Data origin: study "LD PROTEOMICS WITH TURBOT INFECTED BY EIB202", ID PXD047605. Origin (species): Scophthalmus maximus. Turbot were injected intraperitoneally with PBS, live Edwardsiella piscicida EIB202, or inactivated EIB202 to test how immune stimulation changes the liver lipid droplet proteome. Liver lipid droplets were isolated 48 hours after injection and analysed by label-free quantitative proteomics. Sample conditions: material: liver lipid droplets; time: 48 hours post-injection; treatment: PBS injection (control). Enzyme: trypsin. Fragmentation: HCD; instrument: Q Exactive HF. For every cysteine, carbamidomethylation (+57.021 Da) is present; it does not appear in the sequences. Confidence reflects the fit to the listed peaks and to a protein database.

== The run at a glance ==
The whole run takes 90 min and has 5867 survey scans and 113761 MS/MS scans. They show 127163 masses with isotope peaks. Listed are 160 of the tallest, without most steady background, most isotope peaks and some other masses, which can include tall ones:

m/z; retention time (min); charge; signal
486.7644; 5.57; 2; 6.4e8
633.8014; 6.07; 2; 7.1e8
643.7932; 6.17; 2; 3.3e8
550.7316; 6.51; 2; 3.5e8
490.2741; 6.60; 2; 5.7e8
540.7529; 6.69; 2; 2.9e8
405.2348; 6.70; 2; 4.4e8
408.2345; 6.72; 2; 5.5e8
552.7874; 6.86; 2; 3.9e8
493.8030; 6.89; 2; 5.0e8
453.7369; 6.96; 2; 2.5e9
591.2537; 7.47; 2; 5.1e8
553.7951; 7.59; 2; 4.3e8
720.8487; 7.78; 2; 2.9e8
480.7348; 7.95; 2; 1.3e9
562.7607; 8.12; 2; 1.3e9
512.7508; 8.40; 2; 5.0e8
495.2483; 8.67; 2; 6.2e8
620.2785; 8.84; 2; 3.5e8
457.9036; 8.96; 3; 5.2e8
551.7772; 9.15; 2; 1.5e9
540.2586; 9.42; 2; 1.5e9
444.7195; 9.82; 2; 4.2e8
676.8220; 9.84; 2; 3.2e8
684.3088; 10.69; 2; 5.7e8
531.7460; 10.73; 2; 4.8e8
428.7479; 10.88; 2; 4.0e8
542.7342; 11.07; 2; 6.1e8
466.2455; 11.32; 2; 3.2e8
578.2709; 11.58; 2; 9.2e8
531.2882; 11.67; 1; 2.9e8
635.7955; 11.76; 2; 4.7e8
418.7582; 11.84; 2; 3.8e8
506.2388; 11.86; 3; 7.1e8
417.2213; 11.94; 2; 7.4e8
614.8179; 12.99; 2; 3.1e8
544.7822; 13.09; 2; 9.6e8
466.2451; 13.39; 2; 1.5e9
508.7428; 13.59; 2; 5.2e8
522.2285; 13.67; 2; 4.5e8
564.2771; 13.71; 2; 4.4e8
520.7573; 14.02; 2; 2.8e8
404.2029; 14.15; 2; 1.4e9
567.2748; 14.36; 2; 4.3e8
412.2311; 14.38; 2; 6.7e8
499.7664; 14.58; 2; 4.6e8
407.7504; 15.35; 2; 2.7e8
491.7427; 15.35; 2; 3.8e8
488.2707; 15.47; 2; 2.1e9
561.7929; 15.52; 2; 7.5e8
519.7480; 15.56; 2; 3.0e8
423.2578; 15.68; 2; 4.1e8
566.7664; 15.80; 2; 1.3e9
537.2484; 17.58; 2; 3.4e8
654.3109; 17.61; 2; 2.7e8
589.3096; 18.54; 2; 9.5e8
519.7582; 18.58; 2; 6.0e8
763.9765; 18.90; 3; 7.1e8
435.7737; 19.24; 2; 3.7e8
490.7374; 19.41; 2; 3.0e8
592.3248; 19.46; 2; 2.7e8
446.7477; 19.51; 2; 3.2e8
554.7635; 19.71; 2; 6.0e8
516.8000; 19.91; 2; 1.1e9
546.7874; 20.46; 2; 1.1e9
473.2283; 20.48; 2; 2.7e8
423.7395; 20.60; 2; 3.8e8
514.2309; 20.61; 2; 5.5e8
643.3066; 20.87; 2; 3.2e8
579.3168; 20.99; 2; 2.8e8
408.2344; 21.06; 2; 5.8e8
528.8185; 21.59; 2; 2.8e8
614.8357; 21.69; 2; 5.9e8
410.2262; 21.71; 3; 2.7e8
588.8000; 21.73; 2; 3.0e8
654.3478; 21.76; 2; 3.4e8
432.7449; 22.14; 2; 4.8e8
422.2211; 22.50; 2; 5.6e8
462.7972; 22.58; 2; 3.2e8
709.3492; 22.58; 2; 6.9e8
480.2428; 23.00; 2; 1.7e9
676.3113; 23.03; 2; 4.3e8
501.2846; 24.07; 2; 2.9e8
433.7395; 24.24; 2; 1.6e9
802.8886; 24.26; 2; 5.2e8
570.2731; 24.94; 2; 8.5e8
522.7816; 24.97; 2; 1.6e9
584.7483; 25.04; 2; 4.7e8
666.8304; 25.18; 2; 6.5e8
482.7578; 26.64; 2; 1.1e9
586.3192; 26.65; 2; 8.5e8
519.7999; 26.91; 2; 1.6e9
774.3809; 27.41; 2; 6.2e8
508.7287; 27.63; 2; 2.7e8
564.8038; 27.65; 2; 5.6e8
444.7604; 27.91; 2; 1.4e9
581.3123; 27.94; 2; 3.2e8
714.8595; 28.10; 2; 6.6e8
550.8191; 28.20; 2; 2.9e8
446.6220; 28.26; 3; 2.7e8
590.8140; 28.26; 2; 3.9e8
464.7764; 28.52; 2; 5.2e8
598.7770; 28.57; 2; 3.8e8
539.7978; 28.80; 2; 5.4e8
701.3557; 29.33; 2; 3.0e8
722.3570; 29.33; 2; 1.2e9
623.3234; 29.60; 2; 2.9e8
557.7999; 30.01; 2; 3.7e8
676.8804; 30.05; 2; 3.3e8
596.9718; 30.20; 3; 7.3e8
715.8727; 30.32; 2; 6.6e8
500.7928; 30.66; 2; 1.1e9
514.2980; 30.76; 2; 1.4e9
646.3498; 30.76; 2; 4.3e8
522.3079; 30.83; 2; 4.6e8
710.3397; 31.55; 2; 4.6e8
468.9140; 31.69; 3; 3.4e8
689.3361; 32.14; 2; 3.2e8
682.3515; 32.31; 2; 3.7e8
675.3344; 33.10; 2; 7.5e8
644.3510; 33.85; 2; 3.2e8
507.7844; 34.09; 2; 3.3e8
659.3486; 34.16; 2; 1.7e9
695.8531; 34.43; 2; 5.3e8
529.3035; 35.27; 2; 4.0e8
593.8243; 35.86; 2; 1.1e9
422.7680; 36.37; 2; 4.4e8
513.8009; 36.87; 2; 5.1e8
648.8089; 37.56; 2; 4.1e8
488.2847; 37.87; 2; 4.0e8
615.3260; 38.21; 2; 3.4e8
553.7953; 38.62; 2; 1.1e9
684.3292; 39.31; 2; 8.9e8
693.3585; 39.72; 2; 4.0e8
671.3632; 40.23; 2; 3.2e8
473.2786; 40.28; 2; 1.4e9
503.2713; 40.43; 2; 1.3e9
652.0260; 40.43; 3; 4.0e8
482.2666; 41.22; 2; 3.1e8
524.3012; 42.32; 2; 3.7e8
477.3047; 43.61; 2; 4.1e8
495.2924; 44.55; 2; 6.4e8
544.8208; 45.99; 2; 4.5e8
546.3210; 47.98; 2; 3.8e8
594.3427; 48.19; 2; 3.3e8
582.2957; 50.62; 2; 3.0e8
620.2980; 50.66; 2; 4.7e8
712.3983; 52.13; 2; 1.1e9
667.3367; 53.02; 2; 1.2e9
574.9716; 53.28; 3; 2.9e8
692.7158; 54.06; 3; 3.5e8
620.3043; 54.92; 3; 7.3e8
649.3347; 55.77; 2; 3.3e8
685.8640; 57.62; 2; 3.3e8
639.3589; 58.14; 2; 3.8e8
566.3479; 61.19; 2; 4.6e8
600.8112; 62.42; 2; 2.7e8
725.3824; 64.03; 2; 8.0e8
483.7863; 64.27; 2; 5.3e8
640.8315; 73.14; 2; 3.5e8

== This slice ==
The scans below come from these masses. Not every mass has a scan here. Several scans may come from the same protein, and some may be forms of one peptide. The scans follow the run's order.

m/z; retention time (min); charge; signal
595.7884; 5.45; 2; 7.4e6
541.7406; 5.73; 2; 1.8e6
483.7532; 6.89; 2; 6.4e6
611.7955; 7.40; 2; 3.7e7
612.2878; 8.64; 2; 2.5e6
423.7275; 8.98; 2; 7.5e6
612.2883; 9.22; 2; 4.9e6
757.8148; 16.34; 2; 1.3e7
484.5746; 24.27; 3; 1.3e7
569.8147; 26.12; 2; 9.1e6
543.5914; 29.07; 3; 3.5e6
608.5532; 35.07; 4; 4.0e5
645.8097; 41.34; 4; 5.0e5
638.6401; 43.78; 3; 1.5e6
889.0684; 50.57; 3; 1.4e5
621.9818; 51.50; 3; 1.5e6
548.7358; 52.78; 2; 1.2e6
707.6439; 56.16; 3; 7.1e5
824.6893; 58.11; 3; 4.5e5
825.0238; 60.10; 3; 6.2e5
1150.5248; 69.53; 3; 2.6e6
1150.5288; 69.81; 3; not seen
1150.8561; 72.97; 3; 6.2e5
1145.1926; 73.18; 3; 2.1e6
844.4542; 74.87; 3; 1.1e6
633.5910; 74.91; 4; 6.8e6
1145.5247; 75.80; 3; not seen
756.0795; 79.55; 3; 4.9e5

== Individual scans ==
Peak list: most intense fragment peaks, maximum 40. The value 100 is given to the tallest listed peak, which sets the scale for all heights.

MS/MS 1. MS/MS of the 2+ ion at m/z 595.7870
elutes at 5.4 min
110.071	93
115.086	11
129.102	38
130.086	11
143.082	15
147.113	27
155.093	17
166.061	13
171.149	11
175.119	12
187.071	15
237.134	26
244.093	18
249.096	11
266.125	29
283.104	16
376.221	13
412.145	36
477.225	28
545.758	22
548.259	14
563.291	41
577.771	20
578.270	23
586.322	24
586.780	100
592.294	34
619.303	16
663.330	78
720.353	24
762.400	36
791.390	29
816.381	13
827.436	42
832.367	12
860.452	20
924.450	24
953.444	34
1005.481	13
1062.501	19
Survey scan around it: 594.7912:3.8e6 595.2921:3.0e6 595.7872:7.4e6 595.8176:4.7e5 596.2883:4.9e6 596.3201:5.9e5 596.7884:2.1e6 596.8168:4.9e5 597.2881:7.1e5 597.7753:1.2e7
Proposed peptide: QGGGEVASETQK
Chance of being right: 98%
Ions assigned:
mz,ion
586.78,prec-H2O^2+
663.33,y6
129.10,y1-H2O
412.15,b5-NH3
762.40,y7
592.29,y5
147.11,y1
1062.50,y11
244.09,internal GGE
283.10,b4-NH3
376.22,y3
1005.48,y10
130.09,y1-NH3

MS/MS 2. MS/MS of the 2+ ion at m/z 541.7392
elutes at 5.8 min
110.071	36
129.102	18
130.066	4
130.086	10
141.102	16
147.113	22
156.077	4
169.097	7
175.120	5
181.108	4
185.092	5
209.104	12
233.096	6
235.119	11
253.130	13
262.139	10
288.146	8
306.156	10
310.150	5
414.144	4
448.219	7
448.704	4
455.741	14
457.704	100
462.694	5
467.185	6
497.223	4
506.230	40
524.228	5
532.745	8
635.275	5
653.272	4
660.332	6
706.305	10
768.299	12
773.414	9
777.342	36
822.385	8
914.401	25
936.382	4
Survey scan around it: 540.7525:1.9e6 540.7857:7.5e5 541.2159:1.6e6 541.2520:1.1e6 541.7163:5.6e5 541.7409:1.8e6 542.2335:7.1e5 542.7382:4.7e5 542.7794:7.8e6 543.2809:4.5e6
Proposed peptide: EMGGGANAAAPH
Chance of being right: 90%
Ions assigned:
mz,ion
110.07,Imm-H
253.13,y2
235.12,y2-H2O
822.39,y10
233.10,a2
936.38,y11-NH3
156.08,y1
414.14,b5-H2O
Another precursor seems to contribute: APHAEEWDK, charge 2, m/z 541.75; its peaks: y1 147.11, b2 169.10, y2 262.14, b3 306.16, y3 448.22, b6 635.28, y5 706.31, y6 777.34, y7 914.40

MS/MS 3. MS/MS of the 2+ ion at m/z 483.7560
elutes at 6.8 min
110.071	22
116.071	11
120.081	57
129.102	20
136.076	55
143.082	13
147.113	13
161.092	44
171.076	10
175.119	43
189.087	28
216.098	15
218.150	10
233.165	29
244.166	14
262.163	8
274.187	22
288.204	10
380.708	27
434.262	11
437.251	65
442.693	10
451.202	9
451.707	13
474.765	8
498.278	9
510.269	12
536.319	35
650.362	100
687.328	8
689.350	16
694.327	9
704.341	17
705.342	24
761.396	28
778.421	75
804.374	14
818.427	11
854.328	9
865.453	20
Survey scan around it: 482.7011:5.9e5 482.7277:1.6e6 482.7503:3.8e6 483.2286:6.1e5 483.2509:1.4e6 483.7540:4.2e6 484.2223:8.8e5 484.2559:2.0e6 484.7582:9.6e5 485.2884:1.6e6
Proposed peptide: TSQNVYVR
Chance of being right: 99%
Ions assigned:
mz,ion
650.36,y5
778.42,y6
437.25,y3
136.08,Imm-Y
161.09,a2
175.12,y1
536.32,y4
761.40,y6-NH3
189.09,b2
274.19,y2
865.45,y7
216.10,internal SQ
171.08,b2-H2O

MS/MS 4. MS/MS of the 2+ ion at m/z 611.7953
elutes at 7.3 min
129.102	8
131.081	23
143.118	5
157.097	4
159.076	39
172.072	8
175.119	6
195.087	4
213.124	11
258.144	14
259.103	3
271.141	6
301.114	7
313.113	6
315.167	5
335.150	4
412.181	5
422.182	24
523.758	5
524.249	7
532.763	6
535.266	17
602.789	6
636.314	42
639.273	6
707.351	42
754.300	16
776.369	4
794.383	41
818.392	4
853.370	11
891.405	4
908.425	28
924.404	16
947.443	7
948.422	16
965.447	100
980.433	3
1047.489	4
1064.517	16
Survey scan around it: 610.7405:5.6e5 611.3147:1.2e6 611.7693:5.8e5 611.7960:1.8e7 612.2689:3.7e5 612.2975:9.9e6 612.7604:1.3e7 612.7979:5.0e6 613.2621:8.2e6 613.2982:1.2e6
Proposed peptide: SAVGNSATISCR
Chance of being right: 99%
Ions assigned:
mz,ion
965.45,y9
636.31,y5
707.35,y6
794.38,y7
159.08,b2
908.43,y8
422.18,y3
131.08,a2
535.27,y4
948.42,y9-NH3
1064.52,y10
258.14,b3
129.10,internal VG-CO
524.25,y10-NH3^2+
947.44,y9-H2O
602.79,prec-H2O^2+
175.12,y1
532.76,y10^2+
271.14,internal VGN
523.76,y10-H2O^2+
315.17,b4
412.18,b5-NH3
335.15,y2
891.41,y8-NH3
776.37,y7-H2O
1047.49,y10-NH3
157.10,internal VG
259.10,internal GNS
Another precursor seems to contribute: NGEAVDYEGDR, charge 2, m/z 612.76; its peaks: b2 172.07, b3 301.11, y5 639.27, y6 754.30, y7 853.37, y8 924.40

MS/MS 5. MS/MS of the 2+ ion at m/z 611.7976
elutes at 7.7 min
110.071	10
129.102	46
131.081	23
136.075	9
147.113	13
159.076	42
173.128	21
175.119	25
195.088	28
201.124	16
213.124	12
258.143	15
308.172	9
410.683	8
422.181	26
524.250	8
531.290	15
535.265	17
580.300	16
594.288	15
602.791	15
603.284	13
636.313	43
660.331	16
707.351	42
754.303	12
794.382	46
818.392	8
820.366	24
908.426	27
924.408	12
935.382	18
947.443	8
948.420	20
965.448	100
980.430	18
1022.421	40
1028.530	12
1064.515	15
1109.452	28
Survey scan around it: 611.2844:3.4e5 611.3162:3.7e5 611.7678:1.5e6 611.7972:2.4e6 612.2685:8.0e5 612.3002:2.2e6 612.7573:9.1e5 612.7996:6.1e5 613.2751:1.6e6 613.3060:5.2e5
Same precursor as scan 4 and at about the same time. Recurring here: that scan's y3, y4, y5, y6, y7, y8, y9 and y10.
Proposed peptide: SAVGNSATISCR
Chance of being right: 99%
Ions assigned:
mz,ion
965.45,y9
794.38,y7
636.31,y5
707.35,y6
159.08,b2
908.43,y8
422.18,y3
175.12,y1
131.08,a2
173.13,internal IS-CO
948.42,y9-NH3
535.27,y4
201.12,internal IS
1064.52,y10
602.79,prec-H2O^2+
258.14,b3
603.28,prec-NH3^2+
947.44,y9-H2O
524.25,y10-NH3^2+

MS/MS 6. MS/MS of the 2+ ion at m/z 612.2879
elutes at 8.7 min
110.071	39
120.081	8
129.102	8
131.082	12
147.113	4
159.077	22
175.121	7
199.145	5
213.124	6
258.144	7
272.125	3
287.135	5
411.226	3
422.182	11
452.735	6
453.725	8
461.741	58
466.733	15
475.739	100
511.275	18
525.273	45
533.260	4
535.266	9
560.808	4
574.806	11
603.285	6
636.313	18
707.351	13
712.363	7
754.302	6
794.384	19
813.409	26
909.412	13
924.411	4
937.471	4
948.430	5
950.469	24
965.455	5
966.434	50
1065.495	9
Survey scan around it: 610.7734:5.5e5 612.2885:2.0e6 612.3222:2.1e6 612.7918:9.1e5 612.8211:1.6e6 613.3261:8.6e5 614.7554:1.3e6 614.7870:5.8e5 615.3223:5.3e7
Relative to scan 5, this peptide measures about 0.98 Da heavier. Shared peaks include scan 5's b2, b3, y1, y3, y4, y5, y6 and y7. Shifted by that mass: that scan's y8 to 909.41, y9 to 966.43, y10 to 1065.50.
Proposed peptide: SAVGN[Deamidated]SATISCR
Chance of being right: 99%
Ions assigned:
mz,ion
966.43,y9
159.08,b2
794.38,y7
636.31,y5
909.41,y8
707.35,y6
131.08,a2
422.18,y3
1065.50,y10
535.27,y4
175.12,y1
258.14,b3
603.29,prec-H2O^2+
948.43,y9-H2O
533.26,y10^2+
272.13,internal VGN[Deamidated]

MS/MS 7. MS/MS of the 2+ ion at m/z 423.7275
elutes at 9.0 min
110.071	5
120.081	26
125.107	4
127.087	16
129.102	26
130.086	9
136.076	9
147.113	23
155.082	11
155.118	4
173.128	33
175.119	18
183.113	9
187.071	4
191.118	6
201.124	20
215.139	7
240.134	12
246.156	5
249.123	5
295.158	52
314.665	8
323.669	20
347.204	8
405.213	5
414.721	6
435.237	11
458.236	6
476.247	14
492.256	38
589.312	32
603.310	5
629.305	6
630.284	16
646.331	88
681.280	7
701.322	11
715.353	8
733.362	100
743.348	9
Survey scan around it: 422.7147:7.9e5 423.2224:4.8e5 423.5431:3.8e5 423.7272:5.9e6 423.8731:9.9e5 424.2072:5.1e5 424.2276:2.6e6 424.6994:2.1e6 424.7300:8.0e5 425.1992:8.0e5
Proposed peptide: LSGPGPYR
Chance of being right: 99%
Ions assigned:
mz,ion
733.36,y7
646.33,y6
295.16,y5^2+
492.26,y4
173.13,a2
589.31,y5
201.12,b2
323.67,y6^2+
175.12,y1
127.09,internal GP-CO
240.13,b3-H2O
155.08,internal GP
435.24,y3
136.08,Imm-Y
183.11,b2-H2O
715.35,y7-H2O
629.31,y6-NH3
414.72,prec-H2O^2+

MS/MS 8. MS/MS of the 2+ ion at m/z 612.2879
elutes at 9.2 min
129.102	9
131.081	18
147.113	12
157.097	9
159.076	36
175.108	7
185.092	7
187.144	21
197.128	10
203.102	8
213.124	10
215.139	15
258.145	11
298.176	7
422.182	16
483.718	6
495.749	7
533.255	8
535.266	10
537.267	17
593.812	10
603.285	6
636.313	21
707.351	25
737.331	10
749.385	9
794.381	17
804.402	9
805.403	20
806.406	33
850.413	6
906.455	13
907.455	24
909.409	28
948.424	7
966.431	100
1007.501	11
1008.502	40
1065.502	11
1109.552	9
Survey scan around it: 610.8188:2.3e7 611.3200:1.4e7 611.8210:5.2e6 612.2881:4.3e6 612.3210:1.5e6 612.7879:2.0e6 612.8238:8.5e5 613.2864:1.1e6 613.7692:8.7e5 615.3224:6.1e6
The same precursor as scan 6 and at about the same time. The peaks in common include that scan's y4, y5, y6, y7, y8, y9, y10 and y10^2+.
Proposed peptide: SAVGN[Deamidated]SATISCR
Chance of being right: 99%
Ions assigned:
mz,ion
966.43,y9
159.08,b2
909.41,y8
707.35,y6
636.31,y5
187.14,internal TI-CO
131.08,a2
794.38,y7
422.18,y3
215.14,internal TI
258.15,b3
1065.50,y10
535.27,y4
197.13,internal TI-H2O
129.10,internal VG-CO
157.10,internal VG
533.26,y10^2+
948.42,y9-H2O
483.72,y9^2+
603.29,prec-H2O^2+

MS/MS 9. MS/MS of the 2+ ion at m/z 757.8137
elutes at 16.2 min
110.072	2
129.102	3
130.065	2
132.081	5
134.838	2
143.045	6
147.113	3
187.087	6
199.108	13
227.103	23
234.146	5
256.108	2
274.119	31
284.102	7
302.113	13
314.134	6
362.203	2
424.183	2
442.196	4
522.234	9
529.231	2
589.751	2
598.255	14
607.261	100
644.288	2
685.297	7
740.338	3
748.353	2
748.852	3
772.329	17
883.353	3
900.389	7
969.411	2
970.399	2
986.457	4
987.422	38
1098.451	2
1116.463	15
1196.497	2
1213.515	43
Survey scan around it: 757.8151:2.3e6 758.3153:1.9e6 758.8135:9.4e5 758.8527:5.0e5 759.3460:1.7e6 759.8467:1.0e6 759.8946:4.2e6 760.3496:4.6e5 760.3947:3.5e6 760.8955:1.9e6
Proposed peptide: DWPESQSYCQSK
Chance of being right: 99%
Ions assigned:
mz,ion
607.26,y10^2+
1213.52,y10
987.42,y8
274.12,a2
227.10,internal PE
772.33,y6
1116.46,y9
598.26,y10-H2O^2+
199.11,internal PE-CO
302.11,b2
522.23,y4
900.39,y7
685.30,y5
284.10,b2-H2O
314.13,internal PES
234.15,y2
442.20,internal PESQ
883.35,y7-NH3
129.10,y1-H2O
147.11,y1
362.20,y3
970.40,y8-NH3
1098.45,y9-H2O
969.41,y8-H2O
1196.50,y10-NH3

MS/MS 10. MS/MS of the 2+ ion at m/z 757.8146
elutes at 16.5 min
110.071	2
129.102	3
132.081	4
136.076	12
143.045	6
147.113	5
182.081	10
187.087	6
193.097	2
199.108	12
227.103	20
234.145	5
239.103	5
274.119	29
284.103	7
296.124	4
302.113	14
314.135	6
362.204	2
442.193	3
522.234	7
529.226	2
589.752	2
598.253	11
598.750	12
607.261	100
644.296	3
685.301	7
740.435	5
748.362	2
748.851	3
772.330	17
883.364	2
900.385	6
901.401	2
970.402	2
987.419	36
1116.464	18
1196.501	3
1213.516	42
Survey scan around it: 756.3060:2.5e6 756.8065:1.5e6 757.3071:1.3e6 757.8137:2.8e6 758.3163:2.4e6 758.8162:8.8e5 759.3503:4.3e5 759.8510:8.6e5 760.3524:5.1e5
The same precursor as scan 9 and at about the same time. Shared peaks include scan 9's y4, y5, y6, y7, y8, y9, y10 and y10^2+.
Proposed peptide: DWPESQSYCQSK
Chance of being right: 99%
Ions assigned:
mz,ion
607.26,y10^2+
1213.52,y10
987.42,y8
274.12,a2
227.10,internal PE
1116.46,y9
772.33,y6
302.11,b2
136.08,Imm-Y
598.75,y10-NH3^2+
199.11,internal PE-CO
598.25,y10-H2O^2+
522.23,y4
284.10,b2-H2O
685.30,y5
314.14,internal PES
900.39,y7
234.15,y2
147.11,y1
296.12,internal PES-H2O
129.10,y1-H2O
442.19,internal PESQ
883.36,y7-NH3
362.20,y3
529.23,internal PESQS
970.40,y8-NH3

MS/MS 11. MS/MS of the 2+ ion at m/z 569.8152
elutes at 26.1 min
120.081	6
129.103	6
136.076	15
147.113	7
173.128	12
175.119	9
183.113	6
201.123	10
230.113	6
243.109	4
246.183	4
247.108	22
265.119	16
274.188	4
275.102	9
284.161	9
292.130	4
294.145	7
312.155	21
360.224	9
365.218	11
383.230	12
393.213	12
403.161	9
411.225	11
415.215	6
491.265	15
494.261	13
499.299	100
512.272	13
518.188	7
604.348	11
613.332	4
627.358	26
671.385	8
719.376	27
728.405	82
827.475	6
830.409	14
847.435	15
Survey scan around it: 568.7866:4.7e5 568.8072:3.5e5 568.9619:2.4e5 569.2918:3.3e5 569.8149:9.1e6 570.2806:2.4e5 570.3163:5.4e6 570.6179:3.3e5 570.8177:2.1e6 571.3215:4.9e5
Proposed peptide: [Gln->pyro-Glu]-QVTVTQPGAVR
Chance of being right: 99%
Ions assigned:
mz,ion
499.30,y5
728.41,y7
719.38,b7-H2O
627.36,y6
312.16,b3
847.44,b9-H2O
494.26,b5-H2O
512.27,b5
393.21,b4-H2O
173.13,internal VT-CO
383.23,a4
411.23,b4
201.12,internal VT
284.16,a3
175.12,y1
294.15,b3-H2O
827.48,y8
230.11,internal TQ
183.11,a2
274.19,y2

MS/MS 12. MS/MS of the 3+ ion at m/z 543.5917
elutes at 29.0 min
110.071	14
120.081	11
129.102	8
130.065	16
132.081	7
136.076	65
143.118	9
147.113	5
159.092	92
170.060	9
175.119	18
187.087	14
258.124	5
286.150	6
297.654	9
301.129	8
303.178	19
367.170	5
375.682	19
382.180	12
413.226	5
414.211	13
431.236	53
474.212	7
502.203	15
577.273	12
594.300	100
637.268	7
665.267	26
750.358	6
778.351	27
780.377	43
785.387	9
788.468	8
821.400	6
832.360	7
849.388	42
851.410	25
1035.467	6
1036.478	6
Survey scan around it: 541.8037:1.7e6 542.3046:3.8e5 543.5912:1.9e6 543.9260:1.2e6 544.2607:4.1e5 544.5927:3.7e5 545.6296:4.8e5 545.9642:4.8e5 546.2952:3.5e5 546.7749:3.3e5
Proposed peptide: SNYHYLAWYQQR
Chance of being right: 99%
Ions assigned:
mz,ion
594.30,y4
159.09,Imm-W
136.08,Imm-Y
431.24,y3
780.38,y5
849.39,b7
778.35,b6
665.27,b5
851.41,y6
303.18,y2
175.12,y1
502.20,b4
110.07,Imm-H
414.21,y3-NH3
382.18,y5-NH3^2+
577.27,y4-NH3
297.65,y4^2+
301.13,internal YH
832.36,b7-NH3
637.27,a5
474.21,a4
1036.48,b8 isotope
286.15,y2-NH3
1035.47,b8
750.36,a6
258.12,internal AW
413.23,y3-H2O

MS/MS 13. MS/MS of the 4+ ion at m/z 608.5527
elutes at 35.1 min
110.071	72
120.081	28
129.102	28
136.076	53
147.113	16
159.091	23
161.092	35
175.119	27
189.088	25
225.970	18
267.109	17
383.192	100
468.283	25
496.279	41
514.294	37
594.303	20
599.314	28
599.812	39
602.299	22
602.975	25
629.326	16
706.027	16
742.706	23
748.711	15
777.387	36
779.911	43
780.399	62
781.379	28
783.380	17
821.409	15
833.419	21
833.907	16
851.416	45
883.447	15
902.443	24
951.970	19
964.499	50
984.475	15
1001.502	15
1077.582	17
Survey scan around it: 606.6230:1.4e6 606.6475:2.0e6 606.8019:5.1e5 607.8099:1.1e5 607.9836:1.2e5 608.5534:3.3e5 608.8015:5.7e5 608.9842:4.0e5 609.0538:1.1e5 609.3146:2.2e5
Proposed peptide: TSQNVHVSSNYHLLAWYQQR
Chance of being right: 90%
Ions assigned:
mz,ion
110.07,Imm-H
136.08,Imm-Y
964.50,y7
851.42,y6
599.81,y9-NH3^2+ isotope
777.39,y19^3+
161.09,a2
781.38,y12-NH3^2+
599.31,y9-NH3^2+
175.12,y1
189.09,b2
159.09,Imm-W
833.42,y13^2+
594.30,y4
1077.58,y8

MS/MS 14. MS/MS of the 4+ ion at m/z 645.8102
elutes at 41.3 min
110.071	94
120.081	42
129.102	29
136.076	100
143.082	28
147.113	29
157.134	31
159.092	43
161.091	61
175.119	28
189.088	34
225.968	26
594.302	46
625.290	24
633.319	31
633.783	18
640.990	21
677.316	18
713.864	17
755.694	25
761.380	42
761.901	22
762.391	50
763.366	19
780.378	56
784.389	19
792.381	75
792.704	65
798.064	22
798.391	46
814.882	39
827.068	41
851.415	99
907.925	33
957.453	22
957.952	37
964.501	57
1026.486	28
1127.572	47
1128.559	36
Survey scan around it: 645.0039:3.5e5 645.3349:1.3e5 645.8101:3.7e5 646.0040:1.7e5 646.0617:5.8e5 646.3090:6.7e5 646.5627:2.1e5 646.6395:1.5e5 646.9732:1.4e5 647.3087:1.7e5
Relative to scan 12, this peptide measures about 951.46 Da heavier. Recurring here: scan 12's y1, y4, y5 and y6.
Proposed peptide: TSQNVHVWSNYHYLAWYQQR
Chance of being right: 99%
Ions assigned:
mz,ion
136.08,Imm-Y
851.42,y6
110.07,Imm-H
161.09,a2
964.50,y7
780.38,y5
1127.57,y8
594.30,y4
159.09,Imm-W
827.07,y19^3+
814.88,y12^2+
957.95,y14^2+ isotope
189.09,b2
907.93,y13^2+
175.12,y1
798.06,y18^3+
957.45,y14^2+
763.37,y5-NH3

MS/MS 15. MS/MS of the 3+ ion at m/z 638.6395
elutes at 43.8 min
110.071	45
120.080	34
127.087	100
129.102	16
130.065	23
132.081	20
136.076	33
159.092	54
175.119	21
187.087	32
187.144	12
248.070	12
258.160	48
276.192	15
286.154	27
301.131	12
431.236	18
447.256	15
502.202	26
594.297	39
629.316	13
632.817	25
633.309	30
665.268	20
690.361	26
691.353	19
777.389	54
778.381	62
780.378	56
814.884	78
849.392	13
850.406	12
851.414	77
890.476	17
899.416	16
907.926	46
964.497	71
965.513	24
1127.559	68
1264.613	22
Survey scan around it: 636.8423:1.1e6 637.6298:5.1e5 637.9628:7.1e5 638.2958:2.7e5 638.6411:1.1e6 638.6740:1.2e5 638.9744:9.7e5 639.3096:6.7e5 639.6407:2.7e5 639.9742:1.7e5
Against scan 12, the neutral mass is about 285.14 Da heavier. Shared peaks include scan 12's y1, y3, y4, y5 and y6.
Proposed peptide: VWSNYHYLAWYQQR
Chance of being right: 99%
Ions assigned:
mz,ion
814.88,y12^2+
851.41,y6
964.50,y7
1127.56,y8
780.38,y5
159.09,Imm-W
258.16,a2
907.93,y13^2+
110.07,Imm-H
594.30,y4
136.08,Imm-Y
286.15,b2
502.20,internal SNYH
632.82,y9^2+
1264.61,y9
175.12,y1
431.24,y3
899.42,y13-NH3^2+
301.13,internal YH

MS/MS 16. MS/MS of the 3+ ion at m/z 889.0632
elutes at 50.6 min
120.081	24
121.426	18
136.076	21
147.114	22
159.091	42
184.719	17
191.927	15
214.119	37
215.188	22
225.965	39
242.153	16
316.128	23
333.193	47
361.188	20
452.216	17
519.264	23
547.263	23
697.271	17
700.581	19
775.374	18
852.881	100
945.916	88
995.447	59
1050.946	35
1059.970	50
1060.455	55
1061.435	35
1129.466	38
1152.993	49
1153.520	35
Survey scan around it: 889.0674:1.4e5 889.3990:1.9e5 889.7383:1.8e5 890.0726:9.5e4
Proposed peptide: VGGFWEVGEPNNHINEDCGYMIK
Chance of being right: 90%
Ions assigned:
mz,ion
852.88,y14^2+
945.92,y16^2+
995.45,y17^2+
1059.97,y18^2+
1152.99,y19^2+
333.19,a4
159.09,Imm-W
1129.47,y9
214.12,b3
1050.95,y18-H2O^2+
120.08,Imm-F
547.26,b5
316.13,internal WE
147.11,y1
136.08,Imm-Y
361.19,b4
775.37,b7

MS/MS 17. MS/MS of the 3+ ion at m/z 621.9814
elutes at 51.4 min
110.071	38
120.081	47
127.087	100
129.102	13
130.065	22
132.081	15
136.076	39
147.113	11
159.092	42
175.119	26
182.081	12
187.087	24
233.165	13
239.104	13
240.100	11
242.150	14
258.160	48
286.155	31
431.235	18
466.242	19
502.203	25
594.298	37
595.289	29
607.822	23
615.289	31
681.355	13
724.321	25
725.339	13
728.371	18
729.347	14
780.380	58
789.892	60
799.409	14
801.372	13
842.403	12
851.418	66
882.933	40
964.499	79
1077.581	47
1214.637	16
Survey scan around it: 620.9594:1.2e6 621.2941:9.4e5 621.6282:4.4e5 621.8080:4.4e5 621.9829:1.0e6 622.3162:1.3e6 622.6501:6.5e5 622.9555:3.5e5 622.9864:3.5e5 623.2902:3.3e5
Proposed peptide: VWSNYHLLAWYQQR
Chance of being right: 99%
Ions assigned:
mz,ion
964.50,y7
851.42,y6
789.89,y12^2+
780.38,y5
258.16,a2
1077.58,y8
159.09,Imm-W
882.93,y13^2+
136.08,Imm-Y
110.07,Imm-H
594.30,y4
286.16,b2
175.12,y1
502.20,internal SNYH
607.82,y9^2+
431.24,y3
1214.64,y9

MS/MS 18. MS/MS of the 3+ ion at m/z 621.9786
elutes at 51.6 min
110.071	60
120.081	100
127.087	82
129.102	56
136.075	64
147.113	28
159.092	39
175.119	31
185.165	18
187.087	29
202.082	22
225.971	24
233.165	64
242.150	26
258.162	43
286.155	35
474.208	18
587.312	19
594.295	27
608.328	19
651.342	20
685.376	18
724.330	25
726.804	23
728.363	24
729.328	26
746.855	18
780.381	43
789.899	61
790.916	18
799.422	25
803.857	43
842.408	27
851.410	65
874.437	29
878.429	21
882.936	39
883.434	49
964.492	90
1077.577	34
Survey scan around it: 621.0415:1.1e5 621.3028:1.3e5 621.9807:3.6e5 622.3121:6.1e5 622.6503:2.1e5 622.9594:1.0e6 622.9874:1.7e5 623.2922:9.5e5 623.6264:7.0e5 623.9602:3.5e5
The same precursor as scan 17 and at about the same time. Shared peaks include that scan's y1, y4, y5, y6, y7, y8, y12^2+ and y13^2+.
Proposed peptide: VWSNYHLLAWYQQR
Chance of being right: 99%
Ions assigned:
mz,ion
964.49,y7
851.41,y6
136.08,Imm-Y
789.90,y12^2+
110.07,Imm-H
883.43,y13^2+ isotope
258.16,a2
780.38,y5
159.09,Imm-W
882.94,y13^2+
286.16,b2
1077.58,y8
175.12,y1
874.44,y13-NH3^2+
594.30,y4
202.08,internal SN

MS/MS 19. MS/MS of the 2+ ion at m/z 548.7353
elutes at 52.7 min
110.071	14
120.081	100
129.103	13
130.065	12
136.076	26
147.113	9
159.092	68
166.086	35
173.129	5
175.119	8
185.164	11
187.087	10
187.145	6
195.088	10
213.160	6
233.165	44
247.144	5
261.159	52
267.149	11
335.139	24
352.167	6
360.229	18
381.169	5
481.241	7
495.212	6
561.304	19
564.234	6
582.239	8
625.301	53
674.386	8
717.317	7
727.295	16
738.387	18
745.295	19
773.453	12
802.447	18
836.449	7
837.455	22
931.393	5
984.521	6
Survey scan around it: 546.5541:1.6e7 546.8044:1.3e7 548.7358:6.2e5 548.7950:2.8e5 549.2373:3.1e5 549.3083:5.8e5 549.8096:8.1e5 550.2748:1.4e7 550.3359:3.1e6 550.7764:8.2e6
Proposed peptide: GHWNSYWF
Chance of being right: 99%
Ions assigned:
mz,ion
120.08,Imm-F
159.09,Imm-W
166.09,y1
136.08,Imm-Y
727.30,b6-H2O
110.07,Imm-H
195.09,b2
582.24,b5
352.17,y2
564.23,b5-H2O
495.21,b4
381.17,b3
931.39,b7

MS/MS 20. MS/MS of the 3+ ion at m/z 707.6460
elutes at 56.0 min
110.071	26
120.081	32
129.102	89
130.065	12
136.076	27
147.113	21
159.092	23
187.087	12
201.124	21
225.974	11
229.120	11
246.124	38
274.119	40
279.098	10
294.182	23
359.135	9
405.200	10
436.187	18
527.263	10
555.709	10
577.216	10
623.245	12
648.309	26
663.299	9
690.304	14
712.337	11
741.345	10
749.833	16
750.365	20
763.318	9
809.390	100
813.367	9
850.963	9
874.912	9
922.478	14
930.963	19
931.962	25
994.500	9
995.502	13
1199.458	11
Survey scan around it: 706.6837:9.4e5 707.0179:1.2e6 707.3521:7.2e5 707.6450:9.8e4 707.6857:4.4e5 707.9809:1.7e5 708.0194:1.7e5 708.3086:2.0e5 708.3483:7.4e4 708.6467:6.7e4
Proposed peptide: SWYDAPCTM[Oxidation]ALPYICEK
Chance of being right: 90%
Ions assigned:
mz,ion
809.39,y6
129.10,y1-H2O
274.12,b2
246.12,a2
136.08,Imm-Y
159.09,Imm-W
147.11,y1
436.19,y3
749.83,y12^2+
922.48,y7
623.25,b5
712.34,y5
1199.46,b10
279.10,internal YD
405.20,y6^2+
577.22,internal PCTM[Oxidation]A

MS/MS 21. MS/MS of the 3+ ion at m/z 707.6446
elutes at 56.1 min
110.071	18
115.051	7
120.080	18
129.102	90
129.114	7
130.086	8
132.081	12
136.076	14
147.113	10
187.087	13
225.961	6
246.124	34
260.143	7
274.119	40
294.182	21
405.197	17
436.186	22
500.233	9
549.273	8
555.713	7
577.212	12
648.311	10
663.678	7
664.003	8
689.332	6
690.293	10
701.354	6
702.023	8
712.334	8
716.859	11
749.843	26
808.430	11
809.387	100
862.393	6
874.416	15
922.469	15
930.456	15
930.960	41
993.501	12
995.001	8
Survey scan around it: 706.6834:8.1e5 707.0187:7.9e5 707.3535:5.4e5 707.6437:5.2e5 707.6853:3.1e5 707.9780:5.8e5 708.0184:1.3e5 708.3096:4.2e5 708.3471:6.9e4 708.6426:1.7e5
Same precursor as scan 20 and at about the same time. Recurring here: that scan's b2, y1, y3, y5, y6, y6^2+, y7 and y12^2+.
Proposed peptide: SWYDAPCTM[Oxidation]ALPYICEK
Chance of being right: 99%
Ions assigned:
mz,ion
809.39,y6
129.10,y1-H2O
274.12,b2
246.12,a2
749.84,y12^2+
436.19,y3
405.20,y6^2+
922.47,y7
136.08,Imm-Y
577.21,internal PCTM[Oxidation]A
993.50,y8
690.29,internal PCTM[Oxidation]AL
147.11,y1
549.27,y4
712.33,y5
130.09,y1-NH3

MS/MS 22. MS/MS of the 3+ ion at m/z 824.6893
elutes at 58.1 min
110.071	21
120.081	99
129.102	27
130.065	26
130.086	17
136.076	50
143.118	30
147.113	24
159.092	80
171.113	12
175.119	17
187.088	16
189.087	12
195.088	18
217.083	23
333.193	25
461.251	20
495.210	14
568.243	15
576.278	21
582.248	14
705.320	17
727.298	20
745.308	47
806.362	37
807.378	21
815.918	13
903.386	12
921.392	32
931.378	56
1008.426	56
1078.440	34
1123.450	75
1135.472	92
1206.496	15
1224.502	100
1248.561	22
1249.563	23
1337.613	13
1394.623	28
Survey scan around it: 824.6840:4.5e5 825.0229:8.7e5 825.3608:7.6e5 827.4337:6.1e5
Against scan 19, the neutral mass is about 1375.59 Da heavier. Recurring here: scan 19's b2, b4, b5 and b7.
Proposed peptide: GHWNSYWFGITDSDTEDQWK
Chance of being right: 99%
Ions assigned:
mz,ion
1224.50,y10
120.08,Imm-F
1135.47,b9
159.09,Imm-W
1123.45,y9
931.38,b7
1008.43,y8
136.08,Imm-Y
745.31,b6
806.36,y6
1078.44,b8
921.39,y7
143.12,internal GI-CO
1394.62,y12
129.10,y1-H2O
333.19,y2
147.11,y1
217.08,internal TD
1249.56,b10 isotope
1248.56,b10
576.28,y4
110.07,Imm-H
727.30,b6-H2O
461.25,y3
195.09,b2
705.32,y5
130.09,y1-NH3
1206.50,y10-H2O
568.24,b9^2+
495.21,b4
582.25,b5
903.39,y7-H2O
189.09,internal TD-CO
171.11,internal GI

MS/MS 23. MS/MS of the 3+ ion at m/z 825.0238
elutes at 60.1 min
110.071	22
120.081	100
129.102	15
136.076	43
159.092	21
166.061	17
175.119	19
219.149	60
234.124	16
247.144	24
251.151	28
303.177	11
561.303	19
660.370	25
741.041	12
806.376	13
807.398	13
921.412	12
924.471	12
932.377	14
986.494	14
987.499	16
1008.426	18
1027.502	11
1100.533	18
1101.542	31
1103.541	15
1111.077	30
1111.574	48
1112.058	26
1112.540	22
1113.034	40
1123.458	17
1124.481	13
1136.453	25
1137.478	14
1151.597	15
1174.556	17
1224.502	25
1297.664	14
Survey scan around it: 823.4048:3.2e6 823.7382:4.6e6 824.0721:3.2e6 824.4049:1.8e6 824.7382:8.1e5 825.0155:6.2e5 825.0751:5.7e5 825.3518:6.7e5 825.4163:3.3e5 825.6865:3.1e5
Compared with scan 22, the neutral mass is about 1.00 Da heavier. The peaks in common include scan 22's y6, y7, y8, y9 and y10. Shifted by that mass: scan 22's b7 to 932.38, b9 to 1136.45.
Proposed peptide: GHWN[Deamidated]SYWFGITDSDTEDQWK
Chance of being right: 70%
Other candidates: GHWNSYWFGITDSDTEDQWK picked at isotope +1 (confidence 20%)
Deamidation and a 13C precursor both add about 1 Da.
Ions assigned, assuming the first:
mz,ion
120.08,Imm-F
136.08,Imm-Y
1224.50,y10
1136.45,b9
110.07,Imm-H
159.09,Imm-W
1008.43,y8
1123.46,y9
129.10,y1-H2O
932.38,b7
806.38,y6
921.41,y7

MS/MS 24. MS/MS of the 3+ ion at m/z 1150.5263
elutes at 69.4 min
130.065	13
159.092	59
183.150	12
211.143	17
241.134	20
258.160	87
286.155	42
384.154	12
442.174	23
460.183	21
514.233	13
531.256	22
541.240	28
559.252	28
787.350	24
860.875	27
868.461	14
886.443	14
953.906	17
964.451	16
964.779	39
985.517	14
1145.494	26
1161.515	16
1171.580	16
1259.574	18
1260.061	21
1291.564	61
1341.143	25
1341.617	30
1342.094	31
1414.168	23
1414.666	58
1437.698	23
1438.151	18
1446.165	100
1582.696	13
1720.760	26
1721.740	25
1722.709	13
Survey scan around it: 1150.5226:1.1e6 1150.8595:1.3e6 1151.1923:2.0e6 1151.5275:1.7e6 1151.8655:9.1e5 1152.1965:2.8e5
Proposed peptide: WVDGTPLVGGFWEVGEPNNHINEDCGYM[Oxidation]IK
Chance of being right: 60%
Ions assigned:
mz,ion
1446.17,y25^2+
258.16,a2
1291.56,y22^2+
159.09,Imm-W
1414.67,y25-CH4SO^2+ isotope
286.16,b2
541.24,b5-H2O
559.25,b5
860.88,y14^2+
1720.76,y14
787.35,y6
1414.17,y25-CH4SO^2+
531.26,a5
953.91,y16^2+
211.14,internal PL
868.46,b8
1582.70,y28^2+
183.15,internal PL-CO

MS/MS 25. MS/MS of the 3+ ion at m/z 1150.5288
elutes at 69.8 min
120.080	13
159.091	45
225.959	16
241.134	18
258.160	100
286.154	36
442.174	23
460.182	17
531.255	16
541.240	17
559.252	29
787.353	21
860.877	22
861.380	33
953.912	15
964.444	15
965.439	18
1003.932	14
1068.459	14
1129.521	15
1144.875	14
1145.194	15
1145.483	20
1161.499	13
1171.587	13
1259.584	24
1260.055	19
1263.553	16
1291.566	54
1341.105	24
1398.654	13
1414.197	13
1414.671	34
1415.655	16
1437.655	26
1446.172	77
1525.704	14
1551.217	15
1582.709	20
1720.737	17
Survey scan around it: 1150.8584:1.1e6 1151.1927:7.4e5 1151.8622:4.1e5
Proposed peptide: WVDGTPLVGGFWEVGEPNNHINEDCGYM[Oxidation]IK
Chance of being right: 90%
Ions assigned:
mz,ion
258.16,a2
1446.17,y25^2+
1291.57,y22^2+
159.09,Imm-W
286.15,b2
861.38,y14^2+ isotope
559.25,b5
1437.66,y25-NH3^2+
1341.11,y23^2+
860.88,y14^2+
787.35,y6
1145.48,y9
1582.71,y28^2+
1720.74,y14
541.24,b5-H2O
531.26,a5
953.91,y16^2+
1144.88,prec-NH3^3+
120.08,Imm-F

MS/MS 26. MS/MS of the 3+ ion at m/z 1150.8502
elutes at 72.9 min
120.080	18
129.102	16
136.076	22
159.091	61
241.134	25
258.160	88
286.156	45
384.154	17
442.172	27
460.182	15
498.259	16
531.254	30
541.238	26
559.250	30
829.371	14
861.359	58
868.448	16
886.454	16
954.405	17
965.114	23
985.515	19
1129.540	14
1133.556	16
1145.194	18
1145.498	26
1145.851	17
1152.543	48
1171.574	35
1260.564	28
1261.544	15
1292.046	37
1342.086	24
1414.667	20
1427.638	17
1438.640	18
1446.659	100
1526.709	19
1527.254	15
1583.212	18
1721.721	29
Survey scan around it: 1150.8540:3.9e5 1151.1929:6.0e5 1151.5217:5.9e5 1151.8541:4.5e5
Proposed peptide: WVDGTPLVGGFWEVGEPNN[Deamidated]HINEDCGYM[Oxidation]IK
Chance of being right: 20%
Other candidates: WVDGTPLVGGFWEVGEPNNHIN[Deamidated]EDCGYM[Oxidation]IK (confidence 20%); WVDGTPLVGGFWEVGEPN[Deamidated]NHINEDCGYM[Oxidation]IK (confidence 15%)
Localization is not certain.
Ions assigned, assuming the first:
mz,ion
1446.66,y25^2+
258.16,a2
159.09,Imm-W
861.36,y14^2+
286.16,b2
1292.05,y22^2+
559.25,b5
531.25,a5
1721.72,y14
541.24,b5-H2O
136.08,Imm-Y
120.08,Imm-F
1583.21,y28^2+
1145.19,prec-NH3^3+
954.41,y16^2+
868.45,b8
129.10,y1-H2O

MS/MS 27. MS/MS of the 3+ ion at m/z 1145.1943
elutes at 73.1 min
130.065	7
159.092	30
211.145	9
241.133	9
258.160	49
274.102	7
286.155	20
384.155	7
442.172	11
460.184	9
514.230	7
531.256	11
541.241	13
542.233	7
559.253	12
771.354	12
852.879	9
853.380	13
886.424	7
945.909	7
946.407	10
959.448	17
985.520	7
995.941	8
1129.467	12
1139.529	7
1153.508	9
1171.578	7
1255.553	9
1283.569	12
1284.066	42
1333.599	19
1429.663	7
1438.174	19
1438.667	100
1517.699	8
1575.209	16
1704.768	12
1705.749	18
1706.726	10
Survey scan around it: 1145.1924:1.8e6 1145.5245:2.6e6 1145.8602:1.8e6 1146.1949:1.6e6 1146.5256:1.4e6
Relative to scan 25, the neutral mass is about 16.00 Da lighter. Shared peaks include that scan's b2 and b5. Shifted by that mass, divided by the ion's charge: scan 25's y6 to 771.35, y9 to 1129.47, y14 to 1704.77, y14^2+ to 852.88, y16^2+ to 945.91.
Proposed peptide: WVDGTPLVGGFWEVGEPNNHINEDCGYMIK
Chance of being right: 60%
Ions assigned:
mz,ion
258.16,a2
159.09,Imm-W
286.16,b2
1438.17,y25^2+
541.24,b5-H2O
853.38,y14^2+ isotope
1283.57,y22^2+
771.35,y6
559.25,b5
1129.47,y9
1704.77,y14
531.26,a5
946.41,y16^2+ isotope
852.88,y14^2+
274.10,internal DGT
1429.66,y25-NH3^2+
945.91,y16^2+
1139.53,prec-NH3^3+

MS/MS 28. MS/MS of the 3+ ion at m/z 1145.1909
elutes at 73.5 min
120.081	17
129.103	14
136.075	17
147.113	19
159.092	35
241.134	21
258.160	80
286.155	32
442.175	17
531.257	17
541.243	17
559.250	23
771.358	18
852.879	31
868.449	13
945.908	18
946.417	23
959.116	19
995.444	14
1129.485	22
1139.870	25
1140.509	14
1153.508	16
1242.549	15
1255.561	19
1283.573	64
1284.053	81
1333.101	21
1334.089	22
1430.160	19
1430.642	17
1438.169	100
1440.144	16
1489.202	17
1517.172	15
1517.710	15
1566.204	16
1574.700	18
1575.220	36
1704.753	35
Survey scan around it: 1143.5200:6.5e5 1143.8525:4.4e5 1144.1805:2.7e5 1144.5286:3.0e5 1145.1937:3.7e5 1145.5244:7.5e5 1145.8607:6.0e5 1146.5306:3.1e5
Relative to scan 25, this peptide measures about 16.01 Da lighter. The peaks in common include scan 25's b2 and b5. Moved by the same mass, divided by the ion's charge: scan 25's y9 to 1129.49, y14 to 1704.75, y14^2+ to 852.88, y16^2+ to 945.91, y22^2+ to 1283.57.
Proposed peptide: WVDGTPLVGGFWEVGEPNNHINEDCGYMIK
Chance of being right: 90%
Ions assigned:
mz,ion
1438.17,y25^2+
258.16,a2
1283.57,y22^2+
1704.75,y14
159.09,Imm-W
286.16,b2
852.88,y14^2+
559.25,b5
946.42,y16^2+ isotope
1129.49,y9
1333.10,y23^2+
147.11,y1
1574.70,y28^2+
771.36,y6
945.91,y16^2+
136.08,Imm-Y
531.26,a5
541.24,b5-H2O
120.08,Imm-F
1566.20,y28-NH3^2+
1517.17,y27^2+
1242.55,y10
995.44,y17^2+
129.10,y1-H2O
868.45,b8

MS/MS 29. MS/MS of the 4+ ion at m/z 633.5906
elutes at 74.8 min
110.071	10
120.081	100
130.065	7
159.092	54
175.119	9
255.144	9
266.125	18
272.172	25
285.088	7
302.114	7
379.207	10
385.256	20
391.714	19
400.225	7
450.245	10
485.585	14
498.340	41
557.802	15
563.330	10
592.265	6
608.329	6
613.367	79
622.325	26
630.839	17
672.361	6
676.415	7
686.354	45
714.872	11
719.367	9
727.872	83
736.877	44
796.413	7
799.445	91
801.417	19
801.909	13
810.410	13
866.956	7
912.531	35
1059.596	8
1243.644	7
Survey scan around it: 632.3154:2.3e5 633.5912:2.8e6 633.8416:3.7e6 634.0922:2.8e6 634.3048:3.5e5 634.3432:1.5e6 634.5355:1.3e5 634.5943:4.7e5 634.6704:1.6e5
Proposed peptide: GAHLAIIHTAEEQTFLWDLLPR
Chance of being right: 99%
Ions assigned:
mz,ion
120.08,Imm-F
799.45,y6
727.87,b14-H2O^2+
613.37,y5
159.09,Imm-W
686.35,b13^2+
736.88,b14^2+
498.34,y4
912.53,y7
622.33,b12^2+
272.17,y2
385.26,y3
391.71,y6-NH3^2+
266.13,b3
557.80,b11^2+
810.41,b15^2+
563.33,b6
450.25,b5
110.07,Imm-H
379.21,b4
255.14,y2-NH3
175.12,y1
1059.60,y8
866.96,b16^2+
302.11,internal WD
1243.64,b12
400.23,y6^2+
676.42,b7

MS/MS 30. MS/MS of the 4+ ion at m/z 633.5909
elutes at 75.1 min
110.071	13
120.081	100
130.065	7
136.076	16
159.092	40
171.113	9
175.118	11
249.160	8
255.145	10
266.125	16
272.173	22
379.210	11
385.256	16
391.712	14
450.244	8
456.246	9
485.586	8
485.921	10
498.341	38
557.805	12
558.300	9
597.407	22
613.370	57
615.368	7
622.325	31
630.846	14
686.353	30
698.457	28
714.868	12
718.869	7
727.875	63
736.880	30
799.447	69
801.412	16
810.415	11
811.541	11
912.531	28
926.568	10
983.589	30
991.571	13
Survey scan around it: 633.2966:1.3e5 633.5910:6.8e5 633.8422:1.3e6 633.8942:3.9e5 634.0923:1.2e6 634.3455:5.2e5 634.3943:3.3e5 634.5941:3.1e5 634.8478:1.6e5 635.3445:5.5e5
Same precursor as scan 29 and at about the same time. The peaks in common include that scan's b15^2+, y1, y2, y3, y4, y5, y6 and y7.
Proposed peptide: GAHLAIIHTAEEQTFLWDLLPR
Chance of being right: 99%
Ions assigned:
mz,ion
120.08,Imm-F
799.45,y6
727.88,b14-H2O^2+
613.37,y5
159.09,Imm-W
498.34,y4
622.33,b12^2+
736.88,b14^2+
686.35,b13^2+
912.53,y7
272.17,y2
801.41,b15-H2O^2+
266.13,b3
385.26,y3
391.71,y6-NH3^2+
110.07,Imm-H
557.81,b11^2+
175.12,y1
810.42,b15^2+
379.21,b4
255.15,y2-NH3
450.24,b5

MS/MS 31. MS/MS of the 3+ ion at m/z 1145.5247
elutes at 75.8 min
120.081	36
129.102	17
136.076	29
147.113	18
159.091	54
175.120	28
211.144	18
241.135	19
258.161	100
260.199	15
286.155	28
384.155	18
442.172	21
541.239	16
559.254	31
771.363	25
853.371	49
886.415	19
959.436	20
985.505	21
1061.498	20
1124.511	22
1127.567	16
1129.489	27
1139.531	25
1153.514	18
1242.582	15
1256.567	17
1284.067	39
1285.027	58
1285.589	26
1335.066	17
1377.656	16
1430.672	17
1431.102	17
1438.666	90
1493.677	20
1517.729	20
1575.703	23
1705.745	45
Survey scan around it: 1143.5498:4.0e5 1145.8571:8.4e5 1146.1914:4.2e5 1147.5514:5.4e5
Against scan 28, this peptide measures about 1.00 Da heavier. The peaks in common include scan 28's b2, b5, y1, y6 and y9. Shifted by that mass, divided by the ion's charge: scan 28's y14 to 1705.75, y14^2+ to 853.37, y22^2+ to 1284.07, y25^2+ to 1438.67.
Proposed peptide: WVDGTPLVGGFWEVGEPN[Deamidated]NHINEDCGYMIK
Chance of being right: 60%
Other candidates: WVDGTPLVGGFWEVGEPNN[Deamidated]HINEDCGYMIK (confidence 25%)
Localization is not certain.
Ions assigned, assuming the first:
mz,ion
258.16,a2
1438.67,y25^2+
159.09,Imm-W
853.37,y14^2+
1705.75,y14
1284.07,y22^2+
120.08,Imm-F
559.25,b5
136.08,Imm-Y
286.16,b2
1129.49,y9
1139.53,prec-H2O^3+
771.36,y6
1493.68,y12
1517.73,y27^2+
1153.51,y19^2+
147.11,y1
211.14,internal PL
129.10,y1-H2O
541.24,b5-H2O
260.20,y2
1242.58,y10

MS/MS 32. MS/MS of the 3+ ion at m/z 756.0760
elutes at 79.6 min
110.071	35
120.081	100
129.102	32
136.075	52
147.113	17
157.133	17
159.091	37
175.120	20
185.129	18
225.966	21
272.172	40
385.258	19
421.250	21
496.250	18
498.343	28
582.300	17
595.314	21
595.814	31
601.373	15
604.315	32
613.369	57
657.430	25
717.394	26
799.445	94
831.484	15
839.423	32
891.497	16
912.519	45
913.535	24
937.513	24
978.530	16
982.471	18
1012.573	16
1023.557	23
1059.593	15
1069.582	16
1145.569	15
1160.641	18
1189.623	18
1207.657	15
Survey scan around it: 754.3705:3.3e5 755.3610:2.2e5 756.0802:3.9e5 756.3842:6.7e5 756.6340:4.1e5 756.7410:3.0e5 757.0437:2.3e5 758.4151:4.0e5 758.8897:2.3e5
Relative to scan 29, the neutral mass is about 265.13 Da lighter. Recurring here: that scan's y1, y2, y3, y4, y5, y6, y7 and y8. Moved by the same mass, divided by the ion's charge: that scan's b12 to 978.53 (b9 here), b14^2+ to 604.32 (b11^2+ here).
Proposed peptide: LAIIHTAEEQTFLWDLLPR
Chance of being right: 99%
Ions assigned:
mz,ion
120.08,Imm-F
799.45,y6
613.37,y5
912.52,y7
272.17,y2
159.09,Imm-W
110.07,Imm-H
604.32,b11^2+
595.81,b11-NH3^2+
498.34,y4
595.31,b11-H2O^2+
175.12,y1
385.26,y3
1189.62,b11-H2O
185.13,b2
1160.64,y9
157.13,a2
978.53,b9
1059.59,y8
831.48,b8-H2O

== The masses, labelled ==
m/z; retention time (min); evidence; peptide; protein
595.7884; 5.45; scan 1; QGGGEVASETQK; C-type lectin domain family 4 member E isoform 2 (A0A2U9CWT5)
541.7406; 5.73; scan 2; EMGGGANAAAPH; C-type lectin domain family 4 member E isoform 2 (A0A2U9CWT5)
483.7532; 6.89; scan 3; TSQNVYVR; a variant or close relative of C-type lectin domain family 4 member E isoform 2 (A0A2U9CWT5)
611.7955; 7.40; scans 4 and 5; SAVGNSATISCR; C-type lectin domain family 4 member E isoform 2 (A0A2U9CWT5)
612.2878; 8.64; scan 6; SAVGN[Deamidated]SATISCR; C-type lectin domain family 4 member E isoform 2 (A0A2U9CWT5)
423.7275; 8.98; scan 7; LSGPGPYR; a variant or close relative of C-type lectin domain family 4 member E isoform 2 (A0A2U9CWT5)
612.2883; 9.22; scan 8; SAVGN[Deamidated]SATISCR; C-type lectin domain family 4 member E isoform 2 (A0A2U9CWT5)
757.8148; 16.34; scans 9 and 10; DWPESQSYCQSK; C-type lectin domain family 4 member E isoform 2 (A0A2U9CWT5)
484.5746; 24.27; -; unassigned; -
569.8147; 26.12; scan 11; [Gln->pyro-Glu]-QVTVTQPGAVR; C-type lectin domain family 4 member E isoform 2 (A0A2U9CWT5)
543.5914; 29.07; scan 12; SNYHYLAWYQQR; C-type lectin domain family 4 member E isoform 2 (A0A2U9CWT5)
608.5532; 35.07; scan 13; TSQNVHVSSNYHLLAWYQQR; a variant or close relative of C-type lectin domain family 4 member E isoform 2 (A0A2U9CWT5)
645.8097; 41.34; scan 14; TSQNVHVWSNYHYLAWYQQR; a variant or close relative of C-type lectin domain family 4 member E isoform 2 (A0A2U9CWT5)
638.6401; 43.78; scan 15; VWSNYHYLAWYQQR; C-type lectin domain family 4 member E isoform 2 (A0A2U9CWT5)
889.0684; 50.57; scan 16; VGGFWEVGEPNNHINEDCGYMIK; C-type lectin domain family 4 member E isoform 2 (A0A2U9CWT5)
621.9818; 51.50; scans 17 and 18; VWSNYHLLAWYQQR; a variant or close relative of C-type lectin domain family 4 member E isoform 2 (A0A2U9CWT5)
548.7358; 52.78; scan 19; GHWNSYWF; C-type lectin domain family 4 member E isoform 2 (A0A2U9CWT5)
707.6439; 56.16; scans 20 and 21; SWYDAPCTM[Oxidation]ALPYICEK; C-type lectin domain family 4 member E isoform 2 (A0A2U9CWT5)
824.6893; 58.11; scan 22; GHWNSYWFGITDSDTEDQWK; C-type lectin domain family 4 member E isoform 2 (A0A2U9CWT5)
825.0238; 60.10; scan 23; GHWN[Deamidated]SYWFGITDSDTEDQWK (uncertain); C-type lectin domain family 4 member E isoform 2 (A0A2U9CWT5)
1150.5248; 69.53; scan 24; WVDGTPLVGGFWEVGEPNNHINEDCGYM[Oxidation]IK (uncertain); C-type lectin domain family 4 member E isoform 2 (A0A2U9CWT5), if the peptide is right
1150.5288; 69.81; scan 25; WVDGTPLVGGFWEVGEPNNHINEDCGYM[Oxidation]IK; C-type lectin domain family 4 member E isoform 2 (A0A2U9CWT5)
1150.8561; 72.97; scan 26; WVDGTPLVGGFWEVGEPNN[Deamidated]HINEDCGYM[Oxidation]IK (only a guess); C-type lectin domain family 4 member E isoform 2 (A0A2U9CWT5), if the peptide is right
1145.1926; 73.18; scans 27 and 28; WVDGTPLVGGFWEVGEPNNHINEDCGYMIK; C-type lectin domain family 4 member E isoform 2 (A0A2U9CWT5)
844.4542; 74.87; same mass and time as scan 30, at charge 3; GAHLAIIHTAEEQTFLWDLLPR; C-type lectin domain family 4 member E isoform 2 (A0A2U9CWT5)
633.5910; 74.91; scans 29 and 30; GAHLAIIHTAEEQTFLWDLLPR; C-type lectin domain family 4 member E isoform 2 (A0A2U9CWT5)
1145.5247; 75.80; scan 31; WVDGTPLVGGFWEVGEPN[Deamidated]NHINEDCGYMIK (site uncertain); C-type lectin domain family 4 member E isoform 2 (A0A2U9CWT5)
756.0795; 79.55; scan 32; LAIIHTAEEQTFLWDLLPR; C-type lectin domain family 4 member E isoform 2 (A0A2U9CWT5)

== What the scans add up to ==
- Scans 1, 2, 3, 4, 5, 6, 7, 8, 9, 10, 11, 12, 13, 14, 15, 16, 17, 18, 19, 20, 21, 22, 23, 25, 28, 29, 30, 31 and 32: 19 peptides of C-type lectin domain family 4 member E isoform 2 (SMAX5B_003122, A0A2U9CWT5) or of its close relatives. Scans 24, 26 and 27 may belong here too.